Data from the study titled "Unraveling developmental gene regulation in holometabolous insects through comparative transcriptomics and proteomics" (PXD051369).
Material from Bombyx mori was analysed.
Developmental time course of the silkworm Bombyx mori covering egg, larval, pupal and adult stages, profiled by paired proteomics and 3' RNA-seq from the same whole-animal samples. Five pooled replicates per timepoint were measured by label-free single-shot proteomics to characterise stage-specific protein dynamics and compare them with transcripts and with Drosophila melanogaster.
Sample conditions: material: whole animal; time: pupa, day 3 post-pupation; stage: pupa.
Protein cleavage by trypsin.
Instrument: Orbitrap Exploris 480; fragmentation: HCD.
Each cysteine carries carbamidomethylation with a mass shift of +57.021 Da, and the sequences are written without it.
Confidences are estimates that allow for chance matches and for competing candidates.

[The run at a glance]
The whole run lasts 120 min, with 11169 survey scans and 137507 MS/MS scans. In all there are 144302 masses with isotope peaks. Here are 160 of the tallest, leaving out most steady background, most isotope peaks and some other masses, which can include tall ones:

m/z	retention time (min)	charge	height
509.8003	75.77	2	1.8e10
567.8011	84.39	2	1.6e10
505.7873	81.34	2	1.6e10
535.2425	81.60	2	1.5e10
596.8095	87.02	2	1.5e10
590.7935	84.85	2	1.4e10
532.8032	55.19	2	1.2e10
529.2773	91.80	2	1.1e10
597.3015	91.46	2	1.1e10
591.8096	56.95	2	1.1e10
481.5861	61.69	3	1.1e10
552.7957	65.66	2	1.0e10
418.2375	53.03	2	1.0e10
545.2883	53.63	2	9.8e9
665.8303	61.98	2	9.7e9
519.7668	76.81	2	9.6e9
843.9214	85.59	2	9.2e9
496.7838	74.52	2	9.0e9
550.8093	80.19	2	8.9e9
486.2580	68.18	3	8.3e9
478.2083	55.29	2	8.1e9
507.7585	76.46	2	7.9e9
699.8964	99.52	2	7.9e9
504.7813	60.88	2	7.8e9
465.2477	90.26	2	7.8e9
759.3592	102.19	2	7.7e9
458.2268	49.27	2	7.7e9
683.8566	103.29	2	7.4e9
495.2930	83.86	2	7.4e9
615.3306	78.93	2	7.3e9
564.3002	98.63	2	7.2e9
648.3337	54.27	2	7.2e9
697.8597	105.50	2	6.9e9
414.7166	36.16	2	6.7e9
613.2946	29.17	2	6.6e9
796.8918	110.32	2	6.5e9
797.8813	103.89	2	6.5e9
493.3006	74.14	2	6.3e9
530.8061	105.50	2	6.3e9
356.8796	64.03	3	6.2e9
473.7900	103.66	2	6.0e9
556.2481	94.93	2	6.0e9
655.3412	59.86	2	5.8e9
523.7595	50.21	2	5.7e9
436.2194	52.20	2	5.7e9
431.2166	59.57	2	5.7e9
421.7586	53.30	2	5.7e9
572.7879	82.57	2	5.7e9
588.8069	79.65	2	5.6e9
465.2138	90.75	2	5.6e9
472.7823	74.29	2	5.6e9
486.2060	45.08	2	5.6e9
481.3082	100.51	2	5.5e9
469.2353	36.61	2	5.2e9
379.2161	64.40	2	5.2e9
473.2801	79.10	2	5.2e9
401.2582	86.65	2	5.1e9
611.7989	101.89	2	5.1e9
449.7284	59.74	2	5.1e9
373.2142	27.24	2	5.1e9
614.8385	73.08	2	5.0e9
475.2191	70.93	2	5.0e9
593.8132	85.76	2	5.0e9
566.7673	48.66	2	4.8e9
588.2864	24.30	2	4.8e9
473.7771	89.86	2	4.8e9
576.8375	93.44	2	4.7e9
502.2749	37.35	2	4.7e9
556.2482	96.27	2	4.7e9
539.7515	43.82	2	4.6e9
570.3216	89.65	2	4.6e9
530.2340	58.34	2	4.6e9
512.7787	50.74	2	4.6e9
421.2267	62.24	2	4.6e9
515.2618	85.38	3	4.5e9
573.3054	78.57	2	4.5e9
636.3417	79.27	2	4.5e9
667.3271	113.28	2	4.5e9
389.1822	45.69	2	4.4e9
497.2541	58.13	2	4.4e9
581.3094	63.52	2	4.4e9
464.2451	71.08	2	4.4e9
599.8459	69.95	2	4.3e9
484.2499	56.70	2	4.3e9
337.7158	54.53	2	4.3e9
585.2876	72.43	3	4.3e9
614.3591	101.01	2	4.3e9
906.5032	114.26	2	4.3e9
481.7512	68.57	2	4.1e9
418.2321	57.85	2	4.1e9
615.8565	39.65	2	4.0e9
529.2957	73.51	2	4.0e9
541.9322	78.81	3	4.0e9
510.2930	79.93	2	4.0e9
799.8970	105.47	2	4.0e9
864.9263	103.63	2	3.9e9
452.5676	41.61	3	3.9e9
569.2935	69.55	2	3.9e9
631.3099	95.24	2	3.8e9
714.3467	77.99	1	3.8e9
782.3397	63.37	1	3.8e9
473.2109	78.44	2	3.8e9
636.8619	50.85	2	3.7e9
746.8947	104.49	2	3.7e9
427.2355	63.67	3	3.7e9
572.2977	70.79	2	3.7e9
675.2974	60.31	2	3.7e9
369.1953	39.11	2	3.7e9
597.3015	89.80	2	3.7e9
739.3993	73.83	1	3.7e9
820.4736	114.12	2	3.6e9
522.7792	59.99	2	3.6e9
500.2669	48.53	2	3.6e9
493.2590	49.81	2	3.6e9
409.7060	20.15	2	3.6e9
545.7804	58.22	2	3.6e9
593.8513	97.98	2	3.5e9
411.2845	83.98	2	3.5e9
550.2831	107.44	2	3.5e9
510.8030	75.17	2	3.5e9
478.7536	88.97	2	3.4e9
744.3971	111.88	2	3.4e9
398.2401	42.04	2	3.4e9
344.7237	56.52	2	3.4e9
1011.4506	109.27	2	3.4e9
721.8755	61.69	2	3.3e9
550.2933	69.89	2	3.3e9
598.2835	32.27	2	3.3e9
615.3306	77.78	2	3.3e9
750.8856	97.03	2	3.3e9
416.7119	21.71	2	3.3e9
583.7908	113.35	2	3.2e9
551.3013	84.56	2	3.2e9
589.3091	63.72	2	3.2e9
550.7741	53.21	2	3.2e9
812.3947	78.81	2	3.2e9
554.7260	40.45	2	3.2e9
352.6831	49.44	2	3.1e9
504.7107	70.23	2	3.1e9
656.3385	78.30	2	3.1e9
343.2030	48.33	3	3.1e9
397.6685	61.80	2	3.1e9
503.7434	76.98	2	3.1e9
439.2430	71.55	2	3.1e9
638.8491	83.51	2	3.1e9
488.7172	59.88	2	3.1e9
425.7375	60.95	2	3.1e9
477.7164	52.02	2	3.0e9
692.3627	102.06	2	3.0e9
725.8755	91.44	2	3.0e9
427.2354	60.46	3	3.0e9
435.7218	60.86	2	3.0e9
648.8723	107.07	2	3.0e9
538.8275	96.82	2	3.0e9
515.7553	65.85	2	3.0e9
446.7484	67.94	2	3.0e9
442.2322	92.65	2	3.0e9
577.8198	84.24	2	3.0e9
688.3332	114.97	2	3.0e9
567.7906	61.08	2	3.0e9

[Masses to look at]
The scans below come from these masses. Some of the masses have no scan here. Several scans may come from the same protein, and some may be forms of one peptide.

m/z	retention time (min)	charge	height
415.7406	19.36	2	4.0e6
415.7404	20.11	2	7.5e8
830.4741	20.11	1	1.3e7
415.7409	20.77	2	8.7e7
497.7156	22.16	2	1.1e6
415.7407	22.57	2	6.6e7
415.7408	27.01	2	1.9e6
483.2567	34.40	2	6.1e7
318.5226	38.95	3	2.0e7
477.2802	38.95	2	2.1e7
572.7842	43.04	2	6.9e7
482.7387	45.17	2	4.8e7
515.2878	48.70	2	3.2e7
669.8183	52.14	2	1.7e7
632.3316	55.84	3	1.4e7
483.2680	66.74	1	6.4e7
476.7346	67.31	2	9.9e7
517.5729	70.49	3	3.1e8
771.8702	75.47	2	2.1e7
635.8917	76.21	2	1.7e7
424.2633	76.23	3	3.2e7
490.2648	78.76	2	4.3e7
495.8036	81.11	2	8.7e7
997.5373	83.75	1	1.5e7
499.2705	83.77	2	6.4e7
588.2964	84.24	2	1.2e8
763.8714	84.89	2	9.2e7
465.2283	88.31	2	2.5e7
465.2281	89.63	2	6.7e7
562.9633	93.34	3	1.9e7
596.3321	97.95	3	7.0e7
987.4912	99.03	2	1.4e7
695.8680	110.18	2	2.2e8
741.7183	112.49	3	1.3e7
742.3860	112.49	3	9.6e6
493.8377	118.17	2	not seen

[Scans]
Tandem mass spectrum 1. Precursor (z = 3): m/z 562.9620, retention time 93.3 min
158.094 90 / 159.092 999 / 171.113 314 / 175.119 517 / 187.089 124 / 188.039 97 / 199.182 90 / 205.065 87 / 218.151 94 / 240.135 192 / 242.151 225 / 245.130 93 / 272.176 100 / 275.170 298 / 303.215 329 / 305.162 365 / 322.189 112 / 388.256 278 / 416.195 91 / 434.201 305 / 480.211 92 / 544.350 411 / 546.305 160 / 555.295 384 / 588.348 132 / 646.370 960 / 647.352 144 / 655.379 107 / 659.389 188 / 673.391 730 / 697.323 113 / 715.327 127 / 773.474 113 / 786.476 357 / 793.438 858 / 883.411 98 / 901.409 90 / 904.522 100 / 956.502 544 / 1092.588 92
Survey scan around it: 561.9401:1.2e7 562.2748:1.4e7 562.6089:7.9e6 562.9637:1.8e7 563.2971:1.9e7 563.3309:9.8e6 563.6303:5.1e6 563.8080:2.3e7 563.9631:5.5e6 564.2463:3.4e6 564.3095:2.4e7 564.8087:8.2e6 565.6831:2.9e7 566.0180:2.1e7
Assignment: EKEAQEWIEGVLGAK [firm, 99%]
From: Transgelin (733016, Q1HPM4)
Annotation: 218.15 [y2 +AK], 275.17 [y3 +G], 388.26 [y4 +L], 544.35 [y6 +GV], 673.39 [y7 +E], 786.48 [y8 +I], 715.33 [b6], 901.41 [b7 +W], 655.38 [y7-H2O], 240.14 [b2-H2O], 697.32 [b6-H2O], 242.15 [internal LGA], 159.09 [W immonium]

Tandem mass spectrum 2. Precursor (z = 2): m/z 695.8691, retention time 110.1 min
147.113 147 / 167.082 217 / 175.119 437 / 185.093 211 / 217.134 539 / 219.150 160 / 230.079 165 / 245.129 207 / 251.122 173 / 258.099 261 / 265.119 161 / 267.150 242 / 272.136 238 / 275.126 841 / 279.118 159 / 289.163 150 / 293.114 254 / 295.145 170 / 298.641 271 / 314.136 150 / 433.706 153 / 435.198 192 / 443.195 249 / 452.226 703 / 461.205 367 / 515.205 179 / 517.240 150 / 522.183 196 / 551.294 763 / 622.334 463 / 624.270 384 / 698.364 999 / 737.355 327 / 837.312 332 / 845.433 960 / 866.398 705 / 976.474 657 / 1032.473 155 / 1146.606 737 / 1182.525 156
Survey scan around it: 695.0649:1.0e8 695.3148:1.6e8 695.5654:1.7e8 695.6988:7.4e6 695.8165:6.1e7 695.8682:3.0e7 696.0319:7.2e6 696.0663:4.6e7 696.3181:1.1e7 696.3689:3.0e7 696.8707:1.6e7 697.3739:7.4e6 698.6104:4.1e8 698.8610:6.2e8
Assignment: FPPGELFEDVLK [good, 90%]
From: Transgelin (733016, Q1HPM4)
Annotation: 147.11 [y1 +K], 1146.61 [y10], 622.33 [y11++ +P], 245.13 [b2 +FP], 1032.47 [b9], 217.13 [a2]

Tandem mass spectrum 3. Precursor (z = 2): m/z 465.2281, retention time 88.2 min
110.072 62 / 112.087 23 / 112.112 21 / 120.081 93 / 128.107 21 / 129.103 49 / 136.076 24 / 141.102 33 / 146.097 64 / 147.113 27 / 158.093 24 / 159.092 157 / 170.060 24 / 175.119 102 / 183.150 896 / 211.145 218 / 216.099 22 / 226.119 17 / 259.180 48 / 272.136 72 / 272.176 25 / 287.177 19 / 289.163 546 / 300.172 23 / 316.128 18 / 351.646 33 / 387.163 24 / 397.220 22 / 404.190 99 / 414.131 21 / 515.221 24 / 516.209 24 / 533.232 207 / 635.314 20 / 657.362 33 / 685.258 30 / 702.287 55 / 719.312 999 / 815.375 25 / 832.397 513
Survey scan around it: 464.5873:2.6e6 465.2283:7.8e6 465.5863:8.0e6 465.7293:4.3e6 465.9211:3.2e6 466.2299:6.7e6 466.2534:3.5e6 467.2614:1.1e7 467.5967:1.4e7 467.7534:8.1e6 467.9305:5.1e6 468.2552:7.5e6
Assignment: PIWEDNR [firm, 99%]
From: Microvitellogenin-like (A0A8R2DPG3)
Annotation: 175.12 [y1 +R], 289.16 [y2 +N], 404.19 [y3 +D], 533.23 [y4 +E], 719.31 [y5 +W], 832.40 [y6 +I], 211.15 [b2 +PI], 397.22 [b3 +W], 158.09 [y1-NH3], 272.14 [y2-NH3], 387.16 [y3-NH3], 515.22 [y4-H2O], 516.21 [y4-NH3], 702.29 [y5-NH3], 351.65 [y5-NH3++], 815.38 [y6-NH3], 183.15 [a2], 272.18 [internal IW-CO], 300.17 [internal IW], 316.13 [internal WE], 112.09 [R-NH3 immonium], 159.09 [W immonium]

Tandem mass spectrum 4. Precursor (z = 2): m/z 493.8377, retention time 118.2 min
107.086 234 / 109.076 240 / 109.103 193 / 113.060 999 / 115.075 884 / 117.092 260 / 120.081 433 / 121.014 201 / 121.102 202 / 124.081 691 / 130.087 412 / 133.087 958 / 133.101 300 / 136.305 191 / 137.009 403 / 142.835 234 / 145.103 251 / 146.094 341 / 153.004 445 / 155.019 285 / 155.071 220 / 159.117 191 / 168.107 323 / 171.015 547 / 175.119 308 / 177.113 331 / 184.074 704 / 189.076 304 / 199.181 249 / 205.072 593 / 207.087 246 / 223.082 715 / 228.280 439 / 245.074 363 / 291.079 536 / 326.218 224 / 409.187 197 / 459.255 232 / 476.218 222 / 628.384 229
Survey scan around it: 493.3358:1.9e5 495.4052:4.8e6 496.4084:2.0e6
Assignment: no reliable match

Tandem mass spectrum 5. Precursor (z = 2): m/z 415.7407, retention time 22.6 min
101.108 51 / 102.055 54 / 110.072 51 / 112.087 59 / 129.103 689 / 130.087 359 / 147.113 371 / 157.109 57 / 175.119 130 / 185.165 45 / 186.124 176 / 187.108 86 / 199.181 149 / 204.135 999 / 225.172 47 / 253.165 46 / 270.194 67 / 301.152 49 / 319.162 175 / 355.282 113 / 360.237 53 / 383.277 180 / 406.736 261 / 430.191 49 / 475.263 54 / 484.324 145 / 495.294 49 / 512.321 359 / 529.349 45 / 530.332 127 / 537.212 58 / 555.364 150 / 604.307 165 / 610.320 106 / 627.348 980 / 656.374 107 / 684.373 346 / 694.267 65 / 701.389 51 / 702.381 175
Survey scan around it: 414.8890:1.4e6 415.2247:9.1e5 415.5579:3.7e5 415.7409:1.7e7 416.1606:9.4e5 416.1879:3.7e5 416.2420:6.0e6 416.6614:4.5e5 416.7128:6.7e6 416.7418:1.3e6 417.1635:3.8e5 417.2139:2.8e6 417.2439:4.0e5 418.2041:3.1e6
Assignment: RLIEDGK [firm, 99%]
From: Microvitellogenin-like (A0A8R2DPG3)
Annotation: 147.11 [y1 +K], 204.14 [y2 +G], 319.16 [y3 +D], 270.19 [b2 +RL], 383.28 [b3 +I], 512.32 [b4 +E], 627.35 [b5 +D], 684.37 [b6 +G], 129.10 [y1-H2O], 130.09 [y1-NH3], 186.12 [y2-H2O], 187.11 [y2-NH3], 301.15 [y3-H2O], 430.19 [y4-H2O], 253.17 [b2-NH3], 495.29 [b4-NH3], 610.32 [b5-NH3], 355.28 [a3], 484.32 [a4], 656.37 [a6], 406.74 [p-H2O++], 101.11 [K immonium], 102.06 [E immonium], 112.09 [R-NH3 immonium]

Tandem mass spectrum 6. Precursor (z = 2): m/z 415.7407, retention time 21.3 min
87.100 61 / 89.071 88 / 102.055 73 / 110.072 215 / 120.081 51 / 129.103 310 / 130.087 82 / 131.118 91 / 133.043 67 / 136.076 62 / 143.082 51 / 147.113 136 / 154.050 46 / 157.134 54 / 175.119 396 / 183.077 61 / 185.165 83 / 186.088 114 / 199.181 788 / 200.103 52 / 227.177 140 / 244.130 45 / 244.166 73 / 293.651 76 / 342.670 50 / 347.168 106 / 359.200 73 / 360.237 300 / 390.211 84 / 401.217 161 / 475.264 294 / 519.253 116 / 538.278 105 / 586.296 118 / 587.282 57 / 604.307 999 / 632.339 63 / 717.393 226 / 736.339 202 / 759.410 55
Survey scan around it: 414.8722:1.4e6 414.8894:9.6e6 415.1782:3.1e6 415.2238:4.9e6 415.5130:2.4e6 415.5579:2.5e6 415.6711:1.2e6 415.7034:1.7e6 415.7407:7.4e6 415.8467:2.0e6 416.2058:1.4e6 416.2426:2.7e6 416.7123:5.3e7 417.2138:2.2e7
Assignment: LIEDGKR [good, 90%]
From: Microvitellogenin-like (A0A8R2DPG3)
Annotation: 175.12 [y1 +R], 360.24 [y3 +GK], 475.26 [y4 +D], 604.31 [y5 +E], 717.39 [y6 +I], 359.20 [y6++], 227.18 [b2 +LI], 586.30 [y5-H2O], 587.28 [y5-NH3], 293.65 [y5-H2O++], 199.18 [a2], 102.06 [E immonium]

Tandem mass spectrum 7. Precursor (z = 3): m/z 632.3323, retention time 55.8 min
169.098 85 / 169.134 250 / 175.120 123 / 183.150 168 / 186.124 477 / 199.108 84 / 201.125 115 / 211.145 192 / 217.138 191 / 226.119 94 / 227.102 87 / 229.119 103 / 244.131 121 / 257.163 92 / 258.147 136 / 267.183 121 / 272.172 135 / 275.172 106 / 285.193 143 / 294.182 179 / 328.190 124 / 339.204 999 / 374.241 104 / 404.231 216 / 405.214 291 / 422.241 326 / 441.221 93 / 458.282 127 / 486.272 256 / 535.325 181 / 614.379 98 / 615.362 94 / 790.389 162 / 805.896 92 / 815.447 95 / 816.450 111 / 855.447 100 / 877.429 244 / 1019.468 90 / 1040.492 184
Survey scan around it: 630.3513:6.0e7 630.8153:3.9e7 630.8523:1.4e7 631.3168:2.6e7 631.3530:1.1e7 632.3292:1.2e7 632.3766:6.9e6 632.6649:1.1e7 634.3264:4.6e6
Assignment: VKGDIQSKEGNSYLTQK [speculative, 25%]; or another sequence or form [fair, 75%]
From: Metalloendopeptidase (A0A8R2DLI3), if the peptide is right
Annotation: 275.17 [y2 +QK], 805.90 [y14++], 285.19 [b3 +VKG], 257.16 [y2-H2O], 258.15 [y2-NH3], 211.15 [b2-NH3], 267.18 [b3-H2O]

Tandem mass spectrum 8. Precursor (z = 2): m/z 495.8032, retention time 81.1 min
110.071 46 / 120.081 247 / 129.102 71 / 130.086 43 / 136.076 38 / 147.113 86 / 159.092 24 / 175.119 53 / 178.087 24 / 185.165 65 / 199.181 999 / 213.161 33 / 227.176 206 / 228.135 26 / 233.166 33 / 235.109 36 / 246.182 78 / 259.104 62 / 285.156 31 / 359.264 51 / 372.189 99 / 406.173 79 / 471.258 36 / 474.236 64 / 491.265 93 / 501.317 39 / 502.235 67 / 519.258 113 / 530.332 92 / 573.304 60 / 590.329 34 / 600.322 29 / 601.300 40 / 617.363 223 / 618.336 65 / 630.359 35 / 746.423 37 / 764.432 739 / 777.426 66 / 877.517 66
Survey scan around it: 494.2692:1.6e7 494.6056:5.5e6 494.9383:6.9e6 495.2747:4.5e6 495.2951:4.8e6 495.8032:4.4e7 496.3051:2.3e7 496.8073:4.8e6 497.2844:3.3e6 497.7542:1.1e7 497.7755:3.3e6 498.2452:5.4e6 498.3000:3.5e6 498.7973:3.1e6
Assignment: LIFSGNLVK [firm, 99%]
From: Microvitellogenin-like (A0A8R2DPG3)
Annotation: 147.11 [y1 +K], 246.18 [y2 +V], 359.26 [y3 +L], 530.33 [y5 +GN], 617.36 [y6 +S], 764.43 [y7 +F], 877.52 [y8 +I], 227.18 [b2 +LI], 129.10 [y1-H2O], 130.09 [y1-NH3], 746.42 [y7-H2O], 199.18 [a2], 185.17 [internal LV-CO], 213.16 [internal LV], 228.14 [internal NL], 235.11 [internal FS], 259.10 [internal SGN], 285.16 [internal GNL], 372.19 [internal SGNL], 406.17 [internal FSGN], 120.08 [F immonium]

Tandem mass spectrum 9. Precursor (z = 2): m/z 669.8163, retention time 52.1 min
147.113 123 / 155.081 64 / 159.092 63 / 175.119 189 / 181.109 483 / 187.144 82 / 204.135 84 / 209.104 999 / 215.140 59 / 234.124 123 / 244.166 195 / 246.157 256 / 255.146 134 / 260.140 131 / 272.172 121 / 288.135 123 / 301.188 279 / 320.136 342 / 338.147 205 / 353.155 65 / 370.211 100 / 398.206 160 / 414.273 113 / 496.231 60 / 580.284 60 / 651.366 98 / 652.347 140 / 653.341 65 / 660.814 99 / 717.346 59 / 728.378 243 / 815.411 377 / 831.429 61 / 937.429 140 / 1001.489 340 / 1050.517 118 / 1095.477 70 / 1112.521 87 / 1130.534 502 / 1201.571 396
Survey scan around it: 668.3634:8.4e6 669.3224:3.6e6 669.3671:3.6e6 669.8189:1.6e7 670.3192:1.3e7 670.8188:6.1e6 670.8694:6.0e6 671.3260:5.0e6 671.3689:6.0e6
Assignment: HAEWSGPCLGPK [firm, 99%]
From: Transgelin (733016, Q1HPM4)
Annotation: 147.11 [y1 +K], 244.17 [y2 +P], 301.19 [y3 +G], 414.27 [y4 +L], 728.38 [y7 +GPC], 815.41 [y8 +S], 1001.49 [y9 +W], 1130.53 [y10 +E], 1201.57 [y11 +A], 209.10 [b2 +HA], 338.15 [b3 +E], 1095.48 [b10], 1112.52 [y10-H2O], 320.14 [b3-H2O], 181.11 [a2], 660.81 [p-H2O++], 155.08 [internal GP], 159.09 [W immonium]

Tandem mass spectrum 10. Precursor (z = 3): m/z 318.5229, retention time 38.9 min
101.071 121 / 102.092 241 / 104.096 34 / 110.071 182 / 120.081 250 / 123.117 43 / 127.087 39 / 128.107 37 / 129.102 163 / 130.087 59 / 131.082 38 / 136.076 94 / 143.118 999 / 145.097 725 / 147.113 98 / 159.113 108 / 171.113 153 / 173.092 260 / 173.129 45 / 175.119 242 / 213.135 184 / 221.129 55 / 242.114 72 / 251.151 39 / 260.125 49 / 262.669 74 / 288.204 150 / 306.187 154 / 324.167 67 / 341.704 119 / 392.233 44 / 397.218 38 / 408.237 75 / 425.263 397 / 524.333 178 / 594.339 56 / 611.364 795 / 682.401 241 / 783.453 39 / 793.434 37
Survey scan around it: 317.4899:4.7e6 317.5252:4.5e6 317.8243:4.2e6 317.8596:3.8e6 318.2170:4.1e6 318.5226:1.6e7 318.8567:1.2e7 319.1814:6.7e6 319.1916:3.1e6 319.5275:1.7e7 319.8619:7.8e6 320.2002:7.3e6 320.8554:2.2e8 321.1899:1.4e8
Assignment: AVTASVHLR [firm, 99%]
From: Microvitellogenin-like (A0A8R2DPG3)
Annotation: 175.12 [y1 +R], 288.20 [y2 +L], 425.26 [y3 +H], 213.14 [y3++], 524.33 [y4 +V], 262.67 [y4++], 611.36 [y5 +S], 306.19 [y5++], 682.40 [y6 +A], 341.70 [y6++], 783.45 [y7 +T], 392.23 [y7++], 171.11 [b2 +AV], 408.24 [y3-NH3], 594.34 [y5-NH3], 143.12 [a2], 145.10 [internal TA-CO], 173.09 [internal TA], 242.11 [internal TAS-H2O], 251.15 [internal HL], 260.13 [internal TAS], 324.17 [internal SVH], 110.07 [H immonium]

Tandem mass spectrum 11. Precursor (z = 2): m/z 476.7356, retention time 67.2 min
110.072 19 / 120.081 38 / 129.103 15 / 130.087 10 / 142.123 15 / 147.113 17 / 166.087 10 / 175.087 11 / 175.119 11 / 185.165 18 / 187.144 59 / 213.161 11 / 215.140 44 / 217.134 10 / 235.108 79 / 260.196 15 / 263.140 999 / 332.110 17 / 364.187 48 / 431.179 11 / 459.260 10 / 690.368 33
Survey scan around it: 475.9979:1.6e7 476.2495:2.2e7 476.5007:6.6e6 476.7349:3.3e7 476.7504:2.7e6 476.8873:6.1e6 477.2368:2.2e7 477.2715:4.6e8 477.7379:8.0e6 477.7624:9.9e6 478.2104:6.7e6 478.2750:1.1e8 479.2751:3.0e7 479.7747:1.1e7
Assignment: DFSDEVLK [fair, 75%]; or another sequence or form [speculative, 25%]
From: Transgelin (733016, Q1HPM4), if the peptide is right
Annotation: 147.11 [y1 +K], 260.20 [y2 +L], 690.37 [y6], 129.10 [y1-H2O], 130.09 [y1-NH3], 235.11 [a2], 120.08 [F immonium]

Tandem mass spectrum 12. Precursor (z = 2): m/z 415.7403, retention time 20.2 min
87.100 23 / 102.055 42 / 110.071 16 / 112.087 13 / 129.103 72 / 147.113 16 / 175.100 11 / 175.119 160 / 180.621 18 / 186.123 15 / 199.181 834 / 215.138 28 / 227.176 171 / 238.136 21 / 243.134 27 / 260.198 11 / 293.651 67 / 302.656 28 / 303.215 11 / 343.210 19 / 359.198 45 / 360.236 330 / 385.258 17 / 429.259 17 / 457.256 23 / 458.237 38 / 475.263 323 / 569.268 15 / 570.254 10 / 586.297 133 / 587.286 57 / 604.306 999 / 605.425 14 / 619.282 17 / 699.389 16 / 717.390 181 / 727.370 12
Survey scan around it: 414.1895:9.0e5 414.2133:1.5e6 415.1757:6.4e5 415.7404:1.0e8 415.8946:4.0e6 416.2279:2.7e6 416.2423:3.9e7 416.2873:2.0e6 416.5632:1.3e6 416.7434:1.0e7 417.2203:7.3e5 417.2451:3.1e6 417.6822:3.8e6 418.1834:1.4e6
The same precursor as scan 6. The peaks in common include scan 6's b2, y1, y3, y4, y5, y6 and y6++.
Assignment: LIEDGKR [good, 95%]
From: Microvitellogenin-like (A0A8R2DPG3)
Annotation: 175.12 [y1 +R], 303.22 [y2 +K], 360.24 [y3 +G], 475.26 [y4 +D], 238.14 [y4++], 604.31 [y5 +E], 302.66 [y5++], 717.39 [y6 +I], 359.20 [y6++], 227.18 [b2 +LI], 343.21 [y3-NH3], 457.26 [y4-H2O], 458.24 [y4-NH3], 586.30 [y5-H2O], 293.65 [y5-H2O++], 199.18 [a2], 186.12 [internal GK], 215.14 [internal IE-CO], 243.13 [internal IE], 102.06 [E immonium], 112.09 [R-NH3 immonium]

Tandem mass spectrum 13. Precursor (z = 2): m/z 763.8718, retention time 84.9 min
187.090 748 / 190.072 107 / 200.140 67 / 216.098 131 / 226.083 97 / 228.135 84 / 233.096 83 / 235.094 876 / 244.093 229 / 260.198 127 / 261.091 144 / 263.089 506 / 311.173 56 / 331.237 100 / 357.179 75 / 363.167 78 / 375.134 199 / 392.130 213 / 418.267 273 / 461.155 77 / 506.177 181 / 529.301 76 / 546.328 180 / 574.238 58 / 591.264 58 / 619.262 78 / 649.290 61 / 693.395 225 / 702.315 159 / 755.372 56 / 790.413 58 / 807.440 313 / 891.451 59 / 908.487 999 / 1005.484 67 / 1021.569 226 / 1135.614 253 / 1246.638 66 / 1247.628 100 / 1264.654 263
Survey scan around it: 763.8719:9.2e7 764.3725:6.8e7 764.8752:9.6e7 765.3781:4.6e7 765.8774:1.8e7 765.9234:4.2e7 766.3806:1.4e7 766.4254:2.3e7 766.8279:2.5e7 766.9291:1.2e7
Assignment: MMENITNFQSAIK [firm, 99%]
From: Transgelin (733016, Q1HPM4)
Annotation: 260.20 [y2 +IK], 331.24 [y3 +A], 418.27 [y4 +S], 546.33 [y5 +Q], 693.40 [y6 +F], 807.44 [y7 +N], 908.49 [y8 +T], 1021.57 [y9 +I], 1135.61 [y10 +N], 1264.65 [y11 +E], 263.09 [b2 +MM], 392.13 [b3 +E], 506.18 [b4 +N], 619.26 [b5 +I], 529.30 [y5-NH3], 790.41 [y7-NH3], 891.45 [y8-NH3], 1246.64 [y11-H2O], 1247.63 [y11-NH3], 235.09 [a2], 591.26 [a5], 200.14 [internal NI-CO], 216.10 [internal TN], 226.08 [internal EN-H2O], 228.14 [internal NI], 233.10 [internal ME-CO], 244.09 [internal EN], 261.09 [internal ME], 357.18 [internal ENI], 363.17 [internal TNF], 375.13 [internal MEN]

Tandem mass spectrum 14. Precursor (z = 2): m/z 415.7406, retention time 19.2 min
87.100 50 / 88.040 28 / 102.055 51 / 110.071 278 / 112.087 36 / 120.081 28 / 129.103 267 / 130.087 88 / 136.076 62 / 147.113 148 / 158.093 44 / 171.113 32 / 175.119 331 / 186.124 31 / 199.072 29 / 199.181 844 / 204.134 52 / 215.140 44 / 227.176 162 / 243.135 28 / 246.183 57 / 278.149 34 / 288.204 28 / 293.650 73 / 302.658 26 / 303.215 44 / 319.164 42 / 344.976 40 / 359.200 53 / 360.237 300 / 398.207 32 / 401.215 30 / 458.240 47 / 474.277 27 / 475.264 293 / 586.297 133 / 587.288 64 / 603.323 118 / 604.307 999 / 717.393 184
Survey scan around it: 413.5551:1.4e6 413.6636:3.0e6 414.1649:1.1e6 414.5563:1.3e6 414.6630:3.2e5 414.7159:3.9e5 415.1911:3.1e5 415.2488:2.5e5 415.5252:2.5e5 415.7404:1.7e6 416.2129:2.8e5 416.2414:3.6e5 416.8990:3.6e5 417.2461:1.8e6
Same precursor as scan 6, but 2 min earlier. Recurring here: that scan's b2, y1, y3, y4, y5, y6 and y6++.
Assignment: LIEDGKR [good, 95%]
From: Microvitellogenin-like (A0A8R2DPG3)
Annotation: 175.12 [y1 +R], 303.22 [y2 +K], 360.24 [y3 +G], 475.26 [y4 +D], 604.31 [y5 +E], 302.66 [y5++], 717.39 [y6 +I], 359.20 [y6++], 227.18 [b2 +LI], 158.09 [y1-NH3], 458.24 [y4-NH3], 586.30 [y5-H2O], 293.65 [y5-H2O++], 199.18 [a2], 186.12 [internal GK], 215.14 [internal IE-CO], 243.14 [internal IE], 88.04 [D immonium], 102.06 [E immonium], 112.09 [R-NH3 immonium]

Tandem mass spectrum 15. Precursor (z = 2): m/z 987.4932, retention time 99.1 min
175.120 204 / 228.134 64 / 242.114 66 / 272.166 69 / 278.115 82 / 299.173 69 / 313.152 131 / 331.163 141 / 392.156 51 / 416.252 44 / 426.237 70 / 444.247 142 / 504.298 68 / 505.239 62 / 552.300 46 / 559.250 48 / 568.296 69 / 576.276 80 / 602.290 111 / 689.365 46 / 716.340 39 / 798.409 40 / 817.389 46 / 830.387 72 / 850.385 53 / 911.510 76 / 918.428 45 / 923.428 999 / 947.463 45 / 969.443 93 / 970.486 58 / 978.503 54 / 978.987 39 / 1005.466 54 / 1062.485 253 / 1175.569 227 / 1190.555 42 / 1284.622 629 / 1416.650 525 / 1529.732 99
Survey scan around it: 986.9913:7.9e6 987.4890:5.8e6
Assignment: unidentified

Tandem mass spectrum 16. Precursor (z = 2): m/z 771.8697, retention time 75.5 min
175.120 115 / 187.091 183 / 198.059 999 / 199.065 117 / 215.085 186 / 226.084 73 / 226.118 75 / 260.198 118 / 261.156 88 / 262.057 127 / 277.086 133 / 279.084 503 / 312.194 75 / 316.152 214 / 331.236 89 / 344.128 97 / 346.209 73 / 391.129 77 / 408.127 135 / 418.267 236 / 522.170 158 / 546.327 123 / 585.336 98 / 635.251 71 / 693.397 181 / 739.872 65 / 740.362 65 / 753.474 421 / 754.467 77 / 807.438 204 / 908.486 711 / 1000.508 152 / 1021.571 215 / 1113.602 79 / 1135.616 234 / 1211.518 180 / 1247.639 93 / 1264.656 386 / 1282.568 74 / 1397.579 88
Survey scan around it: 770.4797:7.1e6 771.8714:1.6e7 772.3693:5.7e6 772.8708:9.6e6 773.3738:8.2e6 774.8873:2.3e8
Compared with scan 13, the neutral mass is about 16.00 Da heavier. Shared peaks include that scan's y4, y5, y6, y7, y8, y9, y10 and y11. Shifted by that mass: scan 13's b2 to 279.08, b3 to 408.13, b4 to 522.17, b5 to 635.25.
Assignment: MM[+15.9949]ENITNFQSAIK [fair, 80%]; or M[+15.9949]MENITNFQSAIK [speculative, 20%]
From: Transgelin (733016, Q1HPM4)
Annotation (first sequence): 260.20 [y2 +IK], 331.24 [y3 +A], 418.27 [y4 +S], 546.33 [y5 +Q], 693.40 [y6 +F], 807.44 [y7 +N], 908.49 [y8 +T], 1021.57 [y9 +I], 1135.62 [y10 +N], 1264.66 [y11 +E], 279.08 [b2 +MM[+15.9949]], 408.13 [b3 +E], 522.17 [b4 +N], 635.25 [b5 +I], 1247.64 [y11-NH3], 215.09 [b2-CH4SO], 344.13 [b3-CH4SO], 739.87 [p-CH4SO++], 277.09 [internal M[+15.9949]E], 391.13 [internal M[+15.9949]EN]

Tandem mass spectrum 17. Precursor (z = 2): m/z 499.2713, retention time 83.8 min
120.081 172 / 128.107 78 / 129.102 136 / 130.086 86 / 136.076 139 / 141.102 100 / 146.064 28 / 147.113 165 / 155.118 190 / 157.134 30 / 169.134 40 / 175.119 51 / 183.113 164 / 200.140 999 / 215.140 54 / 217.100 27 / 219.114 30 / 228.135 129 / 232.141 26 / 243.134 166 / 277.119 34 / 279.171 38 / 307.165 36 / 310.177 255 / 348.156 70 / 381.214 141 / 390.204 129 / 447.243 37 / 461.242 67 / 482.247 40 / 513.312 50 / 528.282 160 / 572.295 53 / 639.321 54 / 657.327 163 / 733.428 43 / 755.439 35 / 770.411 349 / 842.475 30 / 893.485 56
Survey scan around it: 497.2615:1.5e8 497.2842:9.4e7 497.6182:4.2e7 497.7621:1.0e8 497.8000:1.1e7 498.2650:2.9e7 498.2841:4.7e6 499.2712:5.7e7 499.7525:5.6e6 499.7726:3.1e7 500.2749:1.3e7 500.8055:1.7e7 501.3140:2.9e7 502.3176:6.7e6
Assignment: NILEFAYK [firm, 99%]
From: Microvitellogenin-like (A0A8R2DPG3)
Annotation: 147.11 [y1 +K], 310.18 [y2 +Y], 381.21 [y3 +A], 528.28 [y4 +F], 657.33 [y5 +E], 770.41 [y6 +L], 228.14 [b2 +NI], 129.10 [y1-H2O], 130.09 [y1-NH3], 639.32 [y5-H2O], 200.14 [a2], 215.14 [internal LE-CO], 219.11 [internal FA], 243.13 [internal LE], 277.12 [internal EF], 348.16 [internal EFA], 390.20 [internal LEF], 461.24 [internal LEFA], 120.08 [F immonium], 136.08 [Y immonium]

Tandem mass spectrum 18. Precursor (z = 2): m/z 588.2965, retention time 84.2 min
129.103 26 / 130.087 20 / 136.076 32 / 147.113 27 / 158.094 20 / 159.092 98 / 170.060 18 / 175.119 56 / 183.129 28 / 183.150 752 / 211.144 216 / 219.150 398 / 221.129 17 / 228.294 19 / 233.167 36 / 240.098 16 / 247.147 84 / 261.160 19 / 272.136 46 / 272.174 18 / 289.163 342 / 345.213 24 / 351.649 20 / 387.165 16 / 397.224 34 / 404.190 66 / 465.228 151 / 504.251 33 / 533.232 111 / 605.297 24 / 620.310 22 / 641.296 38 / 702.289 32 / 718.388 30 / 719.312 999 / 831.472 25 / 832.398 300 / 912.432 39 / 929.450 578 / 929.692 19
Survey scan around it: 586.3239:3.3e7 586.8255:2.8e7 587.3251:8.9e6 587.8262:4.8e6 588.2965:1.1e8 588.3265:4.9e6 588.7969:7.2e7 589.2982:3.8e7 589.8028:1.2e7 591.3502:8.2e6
Against scan 3, this peptide measures about 246.14 Da heavier. The peaks in common include that scan's y1, y2, y3, y4, y5 and y6.
Assignment: FVPIWEDNR [firm, 99%]
From: Microvitellogenin-like (A0A8R2DPG3)
Annotation: 175.12 [y1 +R], 289.16 [y2 +N], 404.19 [y3 +D], 533.23 [y4 +E], 719.31 [y5 +W], 832.40 [y6 +I], 929.45 [y7 +P], 465.23 [y7++], 247.15 [b2 +FV], 158.09 [y1-NH3], 272.14 [y2-NH3], 387.17 [y3-NH3], 702.29 [y5-NH3], 351.65 [y5-NH3++], 219.15 [a2], 183.15 [internal PI-CO], 211.14 [internal PI], 397.22 [internal PIW], 641.30 [internal PIWED], 159.09 [W immonium]

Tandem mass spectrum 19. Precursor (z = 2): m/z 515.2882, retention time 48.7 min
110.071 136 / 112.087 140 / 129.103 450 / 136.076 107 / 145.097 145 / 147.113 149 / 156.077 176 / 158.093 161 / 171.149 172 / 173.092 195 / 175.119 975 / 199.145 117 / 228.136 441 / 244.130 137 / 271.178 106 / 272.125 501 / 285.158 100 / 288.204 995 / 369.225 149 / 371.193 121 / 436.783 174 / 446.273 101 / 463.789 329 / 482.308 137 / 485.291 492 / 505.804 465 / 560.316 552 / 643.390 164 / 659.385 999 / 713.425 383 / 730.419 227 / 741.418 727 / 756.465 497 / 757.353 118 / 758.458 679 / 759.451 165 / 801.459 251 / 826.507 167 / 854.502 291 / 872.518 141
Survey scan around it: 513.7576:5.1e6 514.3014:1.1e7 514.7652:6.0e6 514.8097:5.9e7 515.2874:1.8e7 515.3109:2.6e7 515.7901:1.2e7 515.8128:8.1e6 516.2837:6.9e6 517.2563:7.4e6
Assignment: GDVVVNAVTR [firm, 99%]
From: Microvitellogenin-like (A0A8R2DPG3)
Annotation: 175.12 [y1 +R], 446.27 [y4 +AVT], 560.32 [y5 +N], 659.39 [y6 +V], 758.46 [y7 +V], 272.13 [b3 +GDV], 371.19 [b4 +V], 158.09 [y1-NH3], 244.13 [a3], 285.16 [internal VNA], 112.09 [R-NH3 immonium]

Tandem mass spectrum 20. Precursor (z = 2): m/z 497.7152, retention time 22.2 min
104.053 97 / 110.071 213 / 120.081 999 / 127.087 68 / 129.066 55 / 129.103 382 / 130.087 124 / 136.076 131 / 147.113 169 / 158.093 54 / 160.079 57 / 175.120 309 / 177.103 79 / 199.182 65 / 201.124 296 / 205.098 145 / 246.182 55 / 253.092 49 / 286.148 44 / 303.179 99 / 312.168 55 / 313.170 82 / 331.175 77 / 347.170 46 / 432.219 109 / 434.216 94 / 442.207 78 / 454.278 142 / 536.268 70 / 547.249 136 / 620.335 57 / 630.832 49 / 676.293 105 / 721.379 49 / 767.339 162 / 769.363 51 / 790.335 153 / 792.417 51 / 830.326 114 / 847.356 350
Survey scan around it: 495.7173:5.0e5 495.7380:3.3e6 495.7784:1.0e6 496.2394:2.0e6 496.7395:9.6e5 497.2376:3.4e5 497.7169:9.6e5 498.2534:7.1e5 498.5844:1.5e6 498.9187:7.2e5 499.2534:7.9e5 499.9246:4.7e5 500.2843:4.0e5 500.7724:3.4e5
Assignment: FGNEDEQR [firm, 99%]
From: tRNA selenocysteine-associated protein 1 (A0A8R2C9I8)
Annotation: 175.12 [y1 +R], 303.18 [y2 +Q], 432.22 [y3 +E], 547.25 [y4 +D], 676.29 [y5 +E], 790.34 [y6 +N], 847.36 [y7 +G], 205.10 [b2 +FG], 158.09 [y1-NH3], 830.33 [y7-NH3], 177.10 [a2], 120.08 [F immonium]

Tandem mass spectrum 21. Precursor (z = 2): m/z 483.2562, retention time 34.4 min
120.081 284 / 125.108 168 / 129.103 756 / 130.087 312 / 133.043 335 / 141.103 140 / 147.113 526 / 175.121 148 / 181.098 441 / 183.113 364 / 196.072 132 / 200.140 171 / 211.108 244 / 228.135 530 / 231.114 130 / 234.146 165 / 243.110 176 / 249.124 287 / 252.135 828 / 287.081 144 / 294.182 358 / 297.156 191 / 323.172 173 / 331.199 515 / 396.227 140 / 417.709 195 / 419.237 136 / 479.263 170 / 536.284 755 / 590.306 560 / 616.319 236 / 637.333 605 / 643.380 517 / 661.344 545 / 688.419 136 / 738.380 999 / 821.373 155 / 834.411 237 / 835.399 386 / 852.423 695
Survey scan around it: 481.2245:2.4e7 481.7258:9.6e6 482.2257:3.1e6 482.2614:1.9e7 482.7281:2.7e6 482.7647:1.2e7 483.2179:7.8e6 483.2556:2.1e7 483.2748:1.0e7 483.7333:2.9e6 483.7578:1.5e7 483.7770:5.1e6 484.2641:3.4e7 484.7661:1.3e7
Assignment: INTTGGQFK [firm, 99%]
From: Transgelin (733016, Q1HPM4)
Annotation: 147.11 [y1 +K], 294.18 [y2 +F], 479.26 [y4 +GQ], 536.28 [y5 +G], 637.33 [y6 +T], 738.38 [y7 +T], 852.42 [y8 +N], 228.14 [b2 +IN], 129.10 [y1-H2O], 130.09 [y1-NH3], 834.41 [y8-H2O], 835.40 [y8-NH3], 417.71 [y8-H2O++], 211.11 [b2-NH3], 200.14 [a2], 243.11 [internal GGQ], 120.08 [F immonium]

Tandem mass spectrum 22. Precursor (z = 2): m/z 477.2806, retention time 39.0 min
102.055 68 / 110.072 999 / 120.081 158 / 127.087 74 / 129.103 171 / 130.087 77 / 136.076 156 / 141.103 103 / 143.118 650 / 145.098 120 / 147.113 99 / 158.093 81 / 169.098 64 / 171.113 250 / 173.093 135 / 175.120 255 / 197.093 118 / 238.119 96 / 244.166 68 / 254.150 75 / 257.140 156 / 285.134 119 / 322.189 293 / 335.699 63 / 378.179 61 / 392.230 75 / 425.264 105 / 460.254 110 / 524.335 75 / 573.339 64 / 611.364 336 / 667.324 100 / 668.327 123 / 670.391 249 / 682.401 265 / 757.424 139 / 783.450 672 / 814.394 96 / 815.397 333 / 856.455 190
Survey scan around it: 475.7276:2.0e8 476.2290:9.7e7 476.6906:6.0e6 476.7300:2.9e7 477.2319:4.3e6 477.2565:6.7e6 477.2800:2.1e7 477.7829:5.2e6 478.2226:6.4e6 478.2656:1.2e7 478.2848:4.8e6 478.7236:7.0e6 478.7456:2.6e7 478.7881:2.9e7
The same neutral mass as scan 10, at another charge and at about the same time. Recurring here: that scan's b2, y1, y3, y4, y5, y6, y7 and y7++.
Assignment: AVTASVHLR [firm, 99%]
From: Microvitellogenin-like (A0A8R2DPG3)
Annotation: 175.12 [y1 +R], 425.26 [y3 +HL], 524.34 [y4 +V], 611.36 [y5 +S], 682.40 [y6 +A], 783.45 [y7 +T], 392.23 [y7++], 171.11 [b2 +AV], 158.09 [y1-NH3], 254.15 [b3-H2O], 143.12 [a2], 244.17 [a3], 145.10 [internal TA-CO], 173.09 [internal TA], 110.07 [H immonium]

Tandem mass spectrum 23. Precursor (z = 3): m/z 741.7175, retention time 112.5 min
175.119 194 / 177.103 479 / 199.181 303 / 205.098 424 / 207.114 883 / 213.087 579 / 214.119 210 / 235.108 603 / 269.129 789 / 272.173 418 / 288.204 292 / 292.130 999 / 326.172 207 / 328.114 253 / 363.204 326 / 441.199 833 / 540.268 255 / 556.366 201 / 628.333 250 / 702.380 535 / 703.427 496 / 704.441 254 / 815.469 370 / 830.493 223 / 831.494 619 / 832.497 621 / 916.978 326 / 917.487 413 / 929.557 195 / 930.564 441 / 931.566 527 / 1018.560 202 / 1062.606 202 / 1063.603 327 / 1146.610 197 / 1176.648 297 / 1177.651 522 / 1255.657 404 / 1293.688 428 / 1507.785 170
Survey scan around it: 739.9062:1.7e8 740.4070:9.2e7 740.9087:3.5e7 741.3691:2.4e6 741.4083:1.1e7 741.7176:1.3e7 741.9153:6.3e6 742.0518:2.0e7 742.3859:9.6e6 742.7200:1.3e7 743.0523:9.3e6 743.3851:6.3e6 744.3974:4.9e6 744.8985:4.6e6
Assignment: AYGVPDIDVFQTVDLWEKK [good, 90%]
From: Transgelin (733016, Q1HPM4)
Annotation: 1018.56 [y8], 1146.61 [y9 +Q], 1293.69 [y10 +F], 1507.79 [y12 +DV], 916.98 [y15++ +PDI], 235.11 [b2 +AY], 292.13 [b3 +G], 207.11 [a2], 326.17 [internal PDI], 441.20 [internal PDID], 540.27 [internal PDIDV], 917.49 [y15++ isotope]

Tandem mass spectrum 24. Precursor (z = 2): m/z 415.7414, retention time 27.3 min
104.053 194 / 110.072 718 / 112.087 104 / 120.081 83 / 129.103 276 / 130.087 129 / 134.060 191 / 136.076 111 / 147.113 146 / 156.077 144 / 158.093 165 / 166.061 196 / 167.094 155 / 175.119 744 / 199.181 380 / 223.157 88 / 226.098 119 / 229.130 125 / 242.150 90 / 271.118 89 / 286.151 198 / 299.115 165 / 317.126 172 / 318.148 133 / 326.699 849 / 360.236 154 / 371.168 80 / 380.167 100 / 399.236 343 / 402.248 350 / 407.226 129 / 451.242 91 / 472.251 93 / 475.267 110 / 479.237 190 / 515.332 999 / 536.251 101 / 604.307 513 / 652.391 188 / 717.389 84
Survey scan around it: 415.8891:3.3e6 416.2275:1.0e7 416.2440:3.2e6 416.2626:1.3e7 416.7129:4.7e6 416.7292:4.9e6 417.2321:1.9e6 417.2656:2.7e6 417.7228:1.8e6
The same precursor as scan 6, but 6 min later. Shared peaks include that scan's y1, y3, y4, y5 and y6.
Assignment: LIEDGKR [good, 95%]
From: Microvitellogenin-like (A0A8R2DPG3)
Annotation: 175.12 [y1 +R], 360.24 [y3 +GK], 475.27 [y4 +D], 604.31 [y5 +E], 717.39 [y6 +I], 158.09 [y1-NH3], 229.13 [y4-H2O++], 199.18 [a2], 407.23 [p-NH3++], 112.09 [R-NH3 immonium]

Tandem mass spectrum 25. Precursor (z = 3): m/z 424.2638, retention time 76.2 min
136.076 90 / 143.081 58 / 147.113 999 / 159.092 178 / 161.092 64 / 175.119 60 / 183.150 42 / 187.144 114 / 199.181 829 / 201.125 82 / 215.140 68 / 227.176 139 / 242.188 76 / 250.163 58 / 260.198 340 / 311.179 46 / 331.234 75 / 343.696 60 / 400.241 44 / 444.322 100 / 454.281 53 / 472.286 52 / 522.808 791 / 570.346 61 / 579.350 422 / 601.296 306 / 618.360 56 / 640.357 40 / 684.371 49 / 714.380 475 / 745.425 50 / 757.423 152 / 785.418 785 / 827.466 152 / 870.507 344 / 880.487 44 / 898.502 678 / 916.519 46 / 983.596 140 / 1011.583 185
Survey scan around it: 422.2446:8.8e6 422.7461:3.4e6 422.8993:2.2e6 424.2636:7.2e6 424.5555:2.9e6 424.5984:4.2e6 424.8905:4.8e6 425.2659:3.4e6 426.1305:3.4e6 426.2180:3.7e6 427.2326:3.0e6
Assignment: IITIRDDLALK [firm, 99%]
From: Microvitellogenin-like (A0A8R2DPG3)
Annotation: 147.11 [y1 +K], 260.20 [y2 +L], 331.23 [y3 +A], 444.32 [y4 +L], 472.29 [y8++], 522.81 [y9++ +T], 579.35 [y10++ +I], 227.18 [b2 +II], 827.47 [b7], 1011.58 [b9 +LA], 242.19 [y2-H2O], 570.35 [y10-H2O++], 199.18 [a2], 983.60 [a9], 187.14 [internal IT-CO], 215.14 [internal IT]

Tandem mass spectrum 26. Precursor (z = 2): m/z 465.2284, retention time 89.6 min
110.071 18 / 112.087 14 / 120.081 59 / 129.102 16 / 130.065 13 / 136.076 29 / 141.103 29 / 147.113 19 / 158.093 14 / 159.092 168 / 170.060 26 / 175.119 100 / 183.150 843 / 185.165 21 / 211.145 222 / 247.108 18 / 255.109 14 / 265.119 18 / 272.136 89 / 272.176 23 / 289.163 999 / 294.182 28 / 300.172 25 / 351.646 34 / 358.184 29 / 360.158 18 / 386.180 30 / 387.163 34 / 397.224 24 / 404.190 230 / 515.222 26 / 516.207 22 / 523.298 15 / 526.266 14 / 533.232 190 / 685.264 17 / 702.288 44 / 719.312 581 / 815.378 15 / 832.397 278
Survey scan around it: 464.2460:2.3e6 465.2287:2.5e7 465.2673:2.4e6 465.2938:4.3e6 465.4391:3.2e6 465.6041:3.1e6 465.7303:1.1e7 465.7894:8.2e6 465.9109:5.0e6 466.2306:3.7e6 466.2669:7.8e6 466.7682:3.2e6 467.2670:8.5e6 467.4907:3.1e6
Same precursor as scan 3. Recurring here: scan 3's b2, b3, y1, y2, y3, y4, y5 and y6.
Assignment: PIWEDNR [firm, 99%]
From: Microvitellogenin-like (A0A8R2DPG3)
Annotation: 175.12 [y1 +R], 289.16 [y2 +N], 404.19 [y3 +D], 533.23 [y4 +E], 719.31 [y5 +W], 360.16 [y5++], 832.40 [y6 +I], 211.15 [b2 +PI], 397.22 [b3 +W], 526.27 [b4 +E], 158.09 [y1-NH3], 272.14 [y2-NH3], 386.18 [y3-H2O], 387.16 [y3-NH3], 515.22 [y4-H2O], 516.21 [y4-NH3], 702.29 [y5-NH3], 351.65 [y5-NH3++], 183.15 [a2], 272.18 [internal IW-CO], 300.17 [internal IW], 112.09 [R-NH3 immonium], 159.09 [W immonium]

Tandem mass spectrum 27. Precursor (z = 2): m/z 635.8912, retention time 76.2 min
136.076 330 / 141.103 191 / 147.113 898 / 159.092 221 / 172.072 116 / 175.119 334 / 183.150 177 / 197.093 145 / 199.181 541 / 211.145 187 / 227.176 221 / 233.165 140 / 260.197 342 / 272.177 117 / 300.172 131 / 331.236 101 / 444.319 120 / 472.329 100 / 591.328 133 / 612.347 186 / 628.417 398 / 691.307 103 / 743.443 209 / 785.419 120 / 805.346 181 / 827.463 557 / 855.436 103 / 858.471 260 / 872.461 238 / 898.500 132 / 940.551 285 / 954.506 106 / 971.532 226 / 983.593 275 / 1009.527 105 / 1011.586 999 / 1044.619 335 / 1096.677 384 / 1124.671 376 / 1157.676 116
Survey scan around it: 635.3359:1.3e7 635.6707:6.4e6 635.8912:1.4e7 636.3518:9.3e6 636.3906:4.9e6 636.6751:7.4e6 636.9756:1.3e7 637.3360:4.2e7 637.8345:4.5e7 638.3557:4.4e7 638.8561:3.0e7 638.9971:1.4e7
Same neutral mass as scan 25, in a different charge state and at about the same time. The peaks in common include that scan's b2, b7, b9, y1, y2, y3 and y4.
Assignment: IITIRDDLALK [firm, 99%]
From: Microvitellogenin-like (A0A8R2DPG3)
Annotation: 147.11 [y1 +K], 260.20 [y2 +L], 331.24 [y3 +A], 444.32 [y4 +L], 227.18 [b2 +II], 827.46 [b7], 940.55 [b8 +L], 1011.59 [b9 +A], 1124.67 [b10 +L], 199.18 [a2], 983.59 [a9], 1096.68 [a10]

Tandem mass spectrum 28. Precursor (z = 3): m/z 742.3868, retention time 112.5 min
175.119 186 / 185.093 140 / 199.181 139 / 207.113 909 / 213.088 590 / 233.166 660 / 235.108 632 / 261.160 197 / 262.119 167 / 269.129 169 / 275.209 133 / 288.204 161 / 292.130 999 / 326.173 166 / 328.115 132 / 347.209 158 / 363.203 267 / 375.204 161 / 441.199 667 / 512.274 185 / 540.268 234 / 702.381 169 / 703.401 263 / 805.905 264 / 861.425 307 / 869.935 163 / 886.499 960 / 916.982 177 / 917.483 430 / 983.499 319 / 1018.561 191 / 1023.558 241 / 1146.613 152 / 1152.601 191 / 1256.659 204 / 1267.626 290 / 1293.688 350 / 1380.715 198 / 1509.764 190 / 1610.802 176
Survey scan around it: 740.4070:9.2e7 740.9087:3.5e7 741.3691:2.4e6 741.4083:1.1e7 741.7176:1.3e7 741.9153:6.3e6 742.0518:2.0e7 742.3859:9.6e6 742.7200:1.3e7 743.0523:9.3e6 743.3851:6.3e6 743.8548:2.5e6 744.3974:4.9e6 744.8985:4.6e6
Assignment: AYGVPDIDVFQTVDLWEKK with an M+2 precursor [good, 90%]
From: Transgelin (733016, Q1HPM4)
Annotation: 275.21 [y2 +KK], 1018.56 [y8], 1146.61 [y9 +Q], 1293.69 [y10 +F], 916.98 [y15++], 235.11 [b2 +AY], 292.13 [b3 +G], 207.11 [a2], 326.17 [internal PDI], 375.20 [internal VFQ], 441.20 [internal PDID], 540.27 [internal PDIDV], 917.48 [y15++ isotope]

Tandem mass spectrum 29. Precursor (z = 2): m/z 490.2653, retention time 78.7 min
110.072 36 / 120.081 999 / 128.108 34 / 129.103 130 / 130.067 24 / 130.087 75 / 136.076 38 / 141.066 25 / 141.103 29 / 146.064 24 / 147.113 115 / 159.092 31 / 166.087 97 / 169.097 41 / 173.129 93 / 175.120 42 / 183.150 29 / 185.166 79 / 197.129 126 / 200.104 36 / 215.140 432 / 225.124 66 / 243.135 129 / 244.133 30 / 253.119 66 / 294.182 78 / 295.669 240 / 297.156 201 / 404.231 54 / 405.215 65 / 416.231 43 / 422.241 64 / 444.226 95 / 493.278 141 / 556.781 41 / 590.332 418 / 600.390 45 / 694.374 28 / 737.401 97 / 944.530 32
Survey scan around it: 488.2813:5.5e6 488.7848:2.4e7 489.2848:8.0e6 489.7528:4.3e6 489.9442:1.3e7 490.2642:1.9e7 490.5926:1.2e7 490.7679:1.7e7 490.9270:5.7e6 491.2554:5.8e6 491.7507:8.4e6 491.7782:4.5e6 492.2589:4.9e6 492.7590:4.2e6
Assignment: ELFPAQFK [firm, 99%]
From: Microvitellogenin-like (A0A8R2DPG3)
Annotation: 147.11 [y1 +K], 294.18 [y2 +F], 422.24 [y3 +Q], 493.28 [y4 +A], 590.33 [y5 +P], 295.67 [y5++], 737.40 [y6 +F], 243.14 [b2 +EL], 129.10 [y1-H2O], 130.09 [y1-NH3], 404.23 [y3-H2O], 405.22 [y3-NH3], 225.12 [b2-H2O], 215.14 [a2], 141.10 [internal PA-CO], 169.10 [internal PA], 200.10 [internal AQ], 297.16 [internal PAQ], 444.23 [internal FPAQ], 120.08 [F immonium]

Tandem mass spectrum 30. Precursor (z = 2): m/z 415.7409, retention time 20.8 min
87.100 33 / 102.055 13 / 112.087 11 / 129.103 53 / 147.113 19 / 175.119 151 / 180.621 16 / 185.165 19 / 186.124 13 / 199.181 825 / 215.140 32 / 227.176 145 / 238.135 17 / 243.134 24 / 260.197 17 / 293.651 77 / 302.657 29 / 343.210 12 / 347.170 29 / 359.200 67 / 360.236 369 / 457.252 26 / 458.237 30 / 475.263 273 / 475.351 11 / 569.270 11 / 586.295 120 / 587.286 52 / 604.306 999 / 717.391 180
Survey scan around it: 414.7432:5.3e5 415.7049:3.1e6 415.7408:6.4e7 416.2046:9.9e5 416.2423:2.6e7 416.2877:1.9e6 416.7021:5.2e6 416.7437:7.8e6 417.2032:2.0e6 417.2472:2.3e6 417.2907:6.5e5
The same precursor as scan 6. The peaks in common include scan 6's b2, y1, y3, y4, y5, y6 and y6++.
Assignment: LIEDGKR [good, 85%]; or another sequence or form [speculative, 15%]
From: Microvitellogenin-like (A0A8R2DPG3)
Annotation: 175.12 [y1 +R], 360.24 [y3 +GK], 475.26 [y4 +D], 238.14 [y4++], 604.31 [y5 +E], 302.66 [y5++], 717.39 [y6 +I], 359.20 [y6++], 227.18 [b2 +LI], 343.21 [y3-NH3], 457.25 [y4-H2O], 458.24 [y4-NH3], 586.30 [y5-H2O], 293.65 [y5-H2O++], 199.18 [a2], 186.12 [internal GK], 215.14 [internal IE-CO], 243.13 [internal IE], 102.06 [E immonium], 112.09 [R-NH3 immonium]

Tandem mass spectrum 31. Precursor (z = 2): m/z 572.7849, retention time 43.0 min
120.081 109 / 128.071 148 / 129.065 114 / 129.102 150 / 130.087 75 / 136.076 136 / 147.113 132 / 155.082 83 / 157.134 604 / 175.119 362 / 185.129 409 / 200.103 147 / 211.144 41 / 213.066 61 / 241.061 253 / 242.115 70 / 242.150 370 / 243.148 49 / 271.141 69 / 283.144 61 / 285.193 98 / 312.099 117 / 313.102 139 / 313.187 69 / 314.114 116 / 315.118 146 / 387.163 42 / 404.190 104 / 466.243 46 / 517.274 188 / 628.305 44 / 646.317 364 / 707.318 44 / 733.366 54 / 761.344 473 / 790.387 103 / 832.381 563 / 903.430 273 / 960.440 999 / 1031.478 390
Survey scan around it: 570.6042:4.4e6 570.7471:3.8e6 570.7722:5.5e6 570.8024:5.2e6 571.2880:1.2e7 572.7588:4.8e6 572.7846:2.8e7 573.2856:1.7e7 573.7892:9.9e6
Assignment: LAGAADELNDR [firm, 99%]
From: Microvitellogenin-like (A0A8R2DPG3)
Annotation: 175.12 [y1 +R], 404.19 [y3 +ND], 517.27 [y4 +L], 646.32 [y5 +E], 761.34 [y6 +D], 832.38 [y7 +A], 960.44 [y9 +GA], 1031.48 [y10 +A], 185.13 [b2 +LA], 242.15 [b3 +G], 313.19 [b4 +A], 387.16 [y3-NH3], 157.13 [a2], 285.19 [a4], 129.07 [internal AG], 200.10 [internal AGA], 271.14 [internal AGAA]

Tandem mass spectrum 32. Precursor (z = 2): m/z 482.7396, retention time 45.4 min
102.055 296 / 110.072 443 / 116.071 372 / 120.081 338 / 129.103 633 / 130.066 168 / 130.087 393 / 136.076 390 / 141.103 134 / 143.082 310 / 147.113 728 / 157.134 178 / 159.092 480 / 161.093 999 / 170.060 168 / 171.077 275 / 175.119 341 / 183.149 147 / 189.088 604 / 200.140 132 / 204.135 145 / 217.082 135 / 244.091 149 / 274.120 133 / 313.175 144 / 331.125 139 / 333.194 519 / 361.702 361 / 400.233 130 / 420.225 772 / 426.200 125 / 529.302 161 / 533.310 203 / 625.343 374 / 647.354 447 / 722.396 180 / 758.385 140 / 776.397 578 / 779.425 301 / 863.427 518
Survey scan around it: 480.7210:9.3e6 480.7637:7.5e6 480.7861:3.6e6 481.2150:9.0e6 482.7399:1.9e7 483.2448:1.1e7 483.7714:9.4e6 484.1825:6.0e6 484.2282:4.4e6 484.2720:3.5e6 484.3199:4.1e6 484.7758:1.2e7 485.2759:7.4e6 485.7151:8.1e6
Assignment: TSENISWK [firm, 99%]
From: Microvitellogenin-like (A0A8R2DPG3)
Annotation: 147.11 [y1 +K], 333.19 [y2 +W], 420.23 [y3 +S], 533.31 [y4 +I], 647.35 [y5 +N], 776.40 [y6 +E], 863.43 [y7 +S], 189.09 [b2 +TS], 129.10 [y1-H2O], 130.09 [y1-NH3], 758.39 [y6-H2O], 171.08 [b2-H2O], 161.09 [a2], 217.08 [internal SE], 244.09 [internal EN], 274.12 [internal SW], 331.13 [internal SEN], 102.06 [E immonium], 159.09 [W immonium]

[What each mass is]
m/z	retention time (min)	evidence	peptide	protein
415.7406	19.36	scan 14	LIEDGKR	Microvitellogenin-like (A0A8R2DPG3)
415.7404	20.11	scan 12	LIEDGKR	Microvitellogenin-like (A0A8R2DPG3)
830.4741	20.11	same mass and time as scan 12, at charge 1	LIEDGKR	Microvitellogenin-like (A0A8R2DPG3)
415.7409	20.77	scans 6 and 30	LIEDGKR	Microvitellogenin-like (A0A8R2DPG3)
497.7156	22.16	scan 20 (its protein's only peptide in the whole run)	FGNEDEQR	tRNA selenocysteine-associated protein 1 (A0A8R2C9I8) (rests on one peptide)
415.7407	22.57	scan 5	RLIEDGK	Microvitellogenin-like (A0A8R2DPG3)
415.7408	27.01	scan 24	LIEDGKR	Microvitellogenin-like (A0A8R2DPG3)
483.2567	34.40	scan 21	INTTGGQFK	Transgelin (Q1HPM4)
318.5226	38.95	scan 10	AVTASVHLR	Microvitellogenin-like (A0A8R2DPG3)
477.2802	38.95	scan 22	AVTASVHLR	Microvitellogenin-like (A0A8R2DPG3)
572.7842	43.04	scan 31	LAGAADELNDR	Microvitellogenin-like (A0A8R2DPG3)
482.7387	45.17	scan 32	TSENISWK	Microvitellogenin-like (A0A8R2DPG3)
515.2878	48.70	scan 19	GDVVVNAVTR	Microvitellogenin-like (A0A8R2DPG3)
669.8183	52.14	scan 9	HAEWSGPCLGPK	Transgelin (Q1HPM4)
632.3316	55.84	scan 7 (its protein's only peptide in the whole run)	VKGDIQSKEGNSYLTQK (only a guess)	Metalloendopeptidase (A0A8R2DLI3), if the peptide is right (rests on one peptide)
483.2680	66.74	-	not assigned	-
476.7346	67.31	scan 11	DFSDEVLK (uncertain)	Transgelin (Q1HPM4), if the peptide is right
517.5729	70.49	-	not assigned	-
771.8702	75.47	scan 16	MM[+15.9949]ENITNFQSAIK (site uncertain)	Transgelin (Q1HPM4)
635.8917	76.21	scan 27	IITIRDDLALK	Microvitellogenin-like (A0A8R2DPG3)
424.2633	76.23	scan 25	IITIRDDLALK	Microvitellogenin-like (A0A8R2DPG3)
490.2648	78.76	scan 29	ELFPAQFK	Microvitellogenin-like (A0A8R2DPG3)
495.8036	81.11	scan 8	LIFSGNLVK	Microvitellogenin-like (A0A8R2DPG3)
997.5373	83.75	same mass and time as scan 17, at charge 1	NILEFAYK	Microvitellogenin-like (A0A8R2DPG3)
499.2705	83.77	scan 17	NILEFAYK	Microvitellogenin-like (A0A8R2DPG3)
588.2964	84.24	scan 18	FVPIWEDNR	Microvitellogenin-like (A0A8R2DPG3)
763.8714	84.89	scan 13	MMENITNFQSAIK	Transgelin (Q1HPM4)
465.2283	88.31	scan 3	PIWEDNR	Microvitellogenin-like (A0A8R2DPG3)
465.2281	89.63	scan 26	PIWEDNR	Microvitellogenin-like (A0A8R2DPG3)
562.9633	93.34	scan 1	EKEAQEWIEGVLGAK	Transgelin (Q1HPM4)
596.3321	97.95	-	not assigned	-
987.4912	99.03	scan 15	not assigned	-
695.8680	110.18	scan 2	FPPGELFEDVLK	Transgelin (Q1HPM4)
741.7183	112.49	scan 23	AYGVPDIDVFQTVDLWEKK	Transgelin (Q1HPM4)
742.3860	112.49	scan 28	AYGVPDIDVFQTVDLWEKK with an M+2 precursor	Transgelin (Q1HPM4)
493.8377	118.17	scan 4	not assigned	-

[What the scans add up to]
- Scans 1, 2, 9, 13, 16, 21, 23 and 28: 6 peptides of Transgelin (733016, Q1HPM4). These scans cover residues 20-46, 66-106 and 125-136 of its 184 residues. Scan 11 may belong here too.
- Scans 3, 5, 6, 8, 10, 12, 14, 17, 18, 19, 22, 24, 25, 26, 27, 29, 30, 31 and 32: 12 peptides of Microvitellogenin-like (A0A8R2DPG3). These scans cover residues 46-54, 59-83, 96-134 and 144-160 of its 261 residues.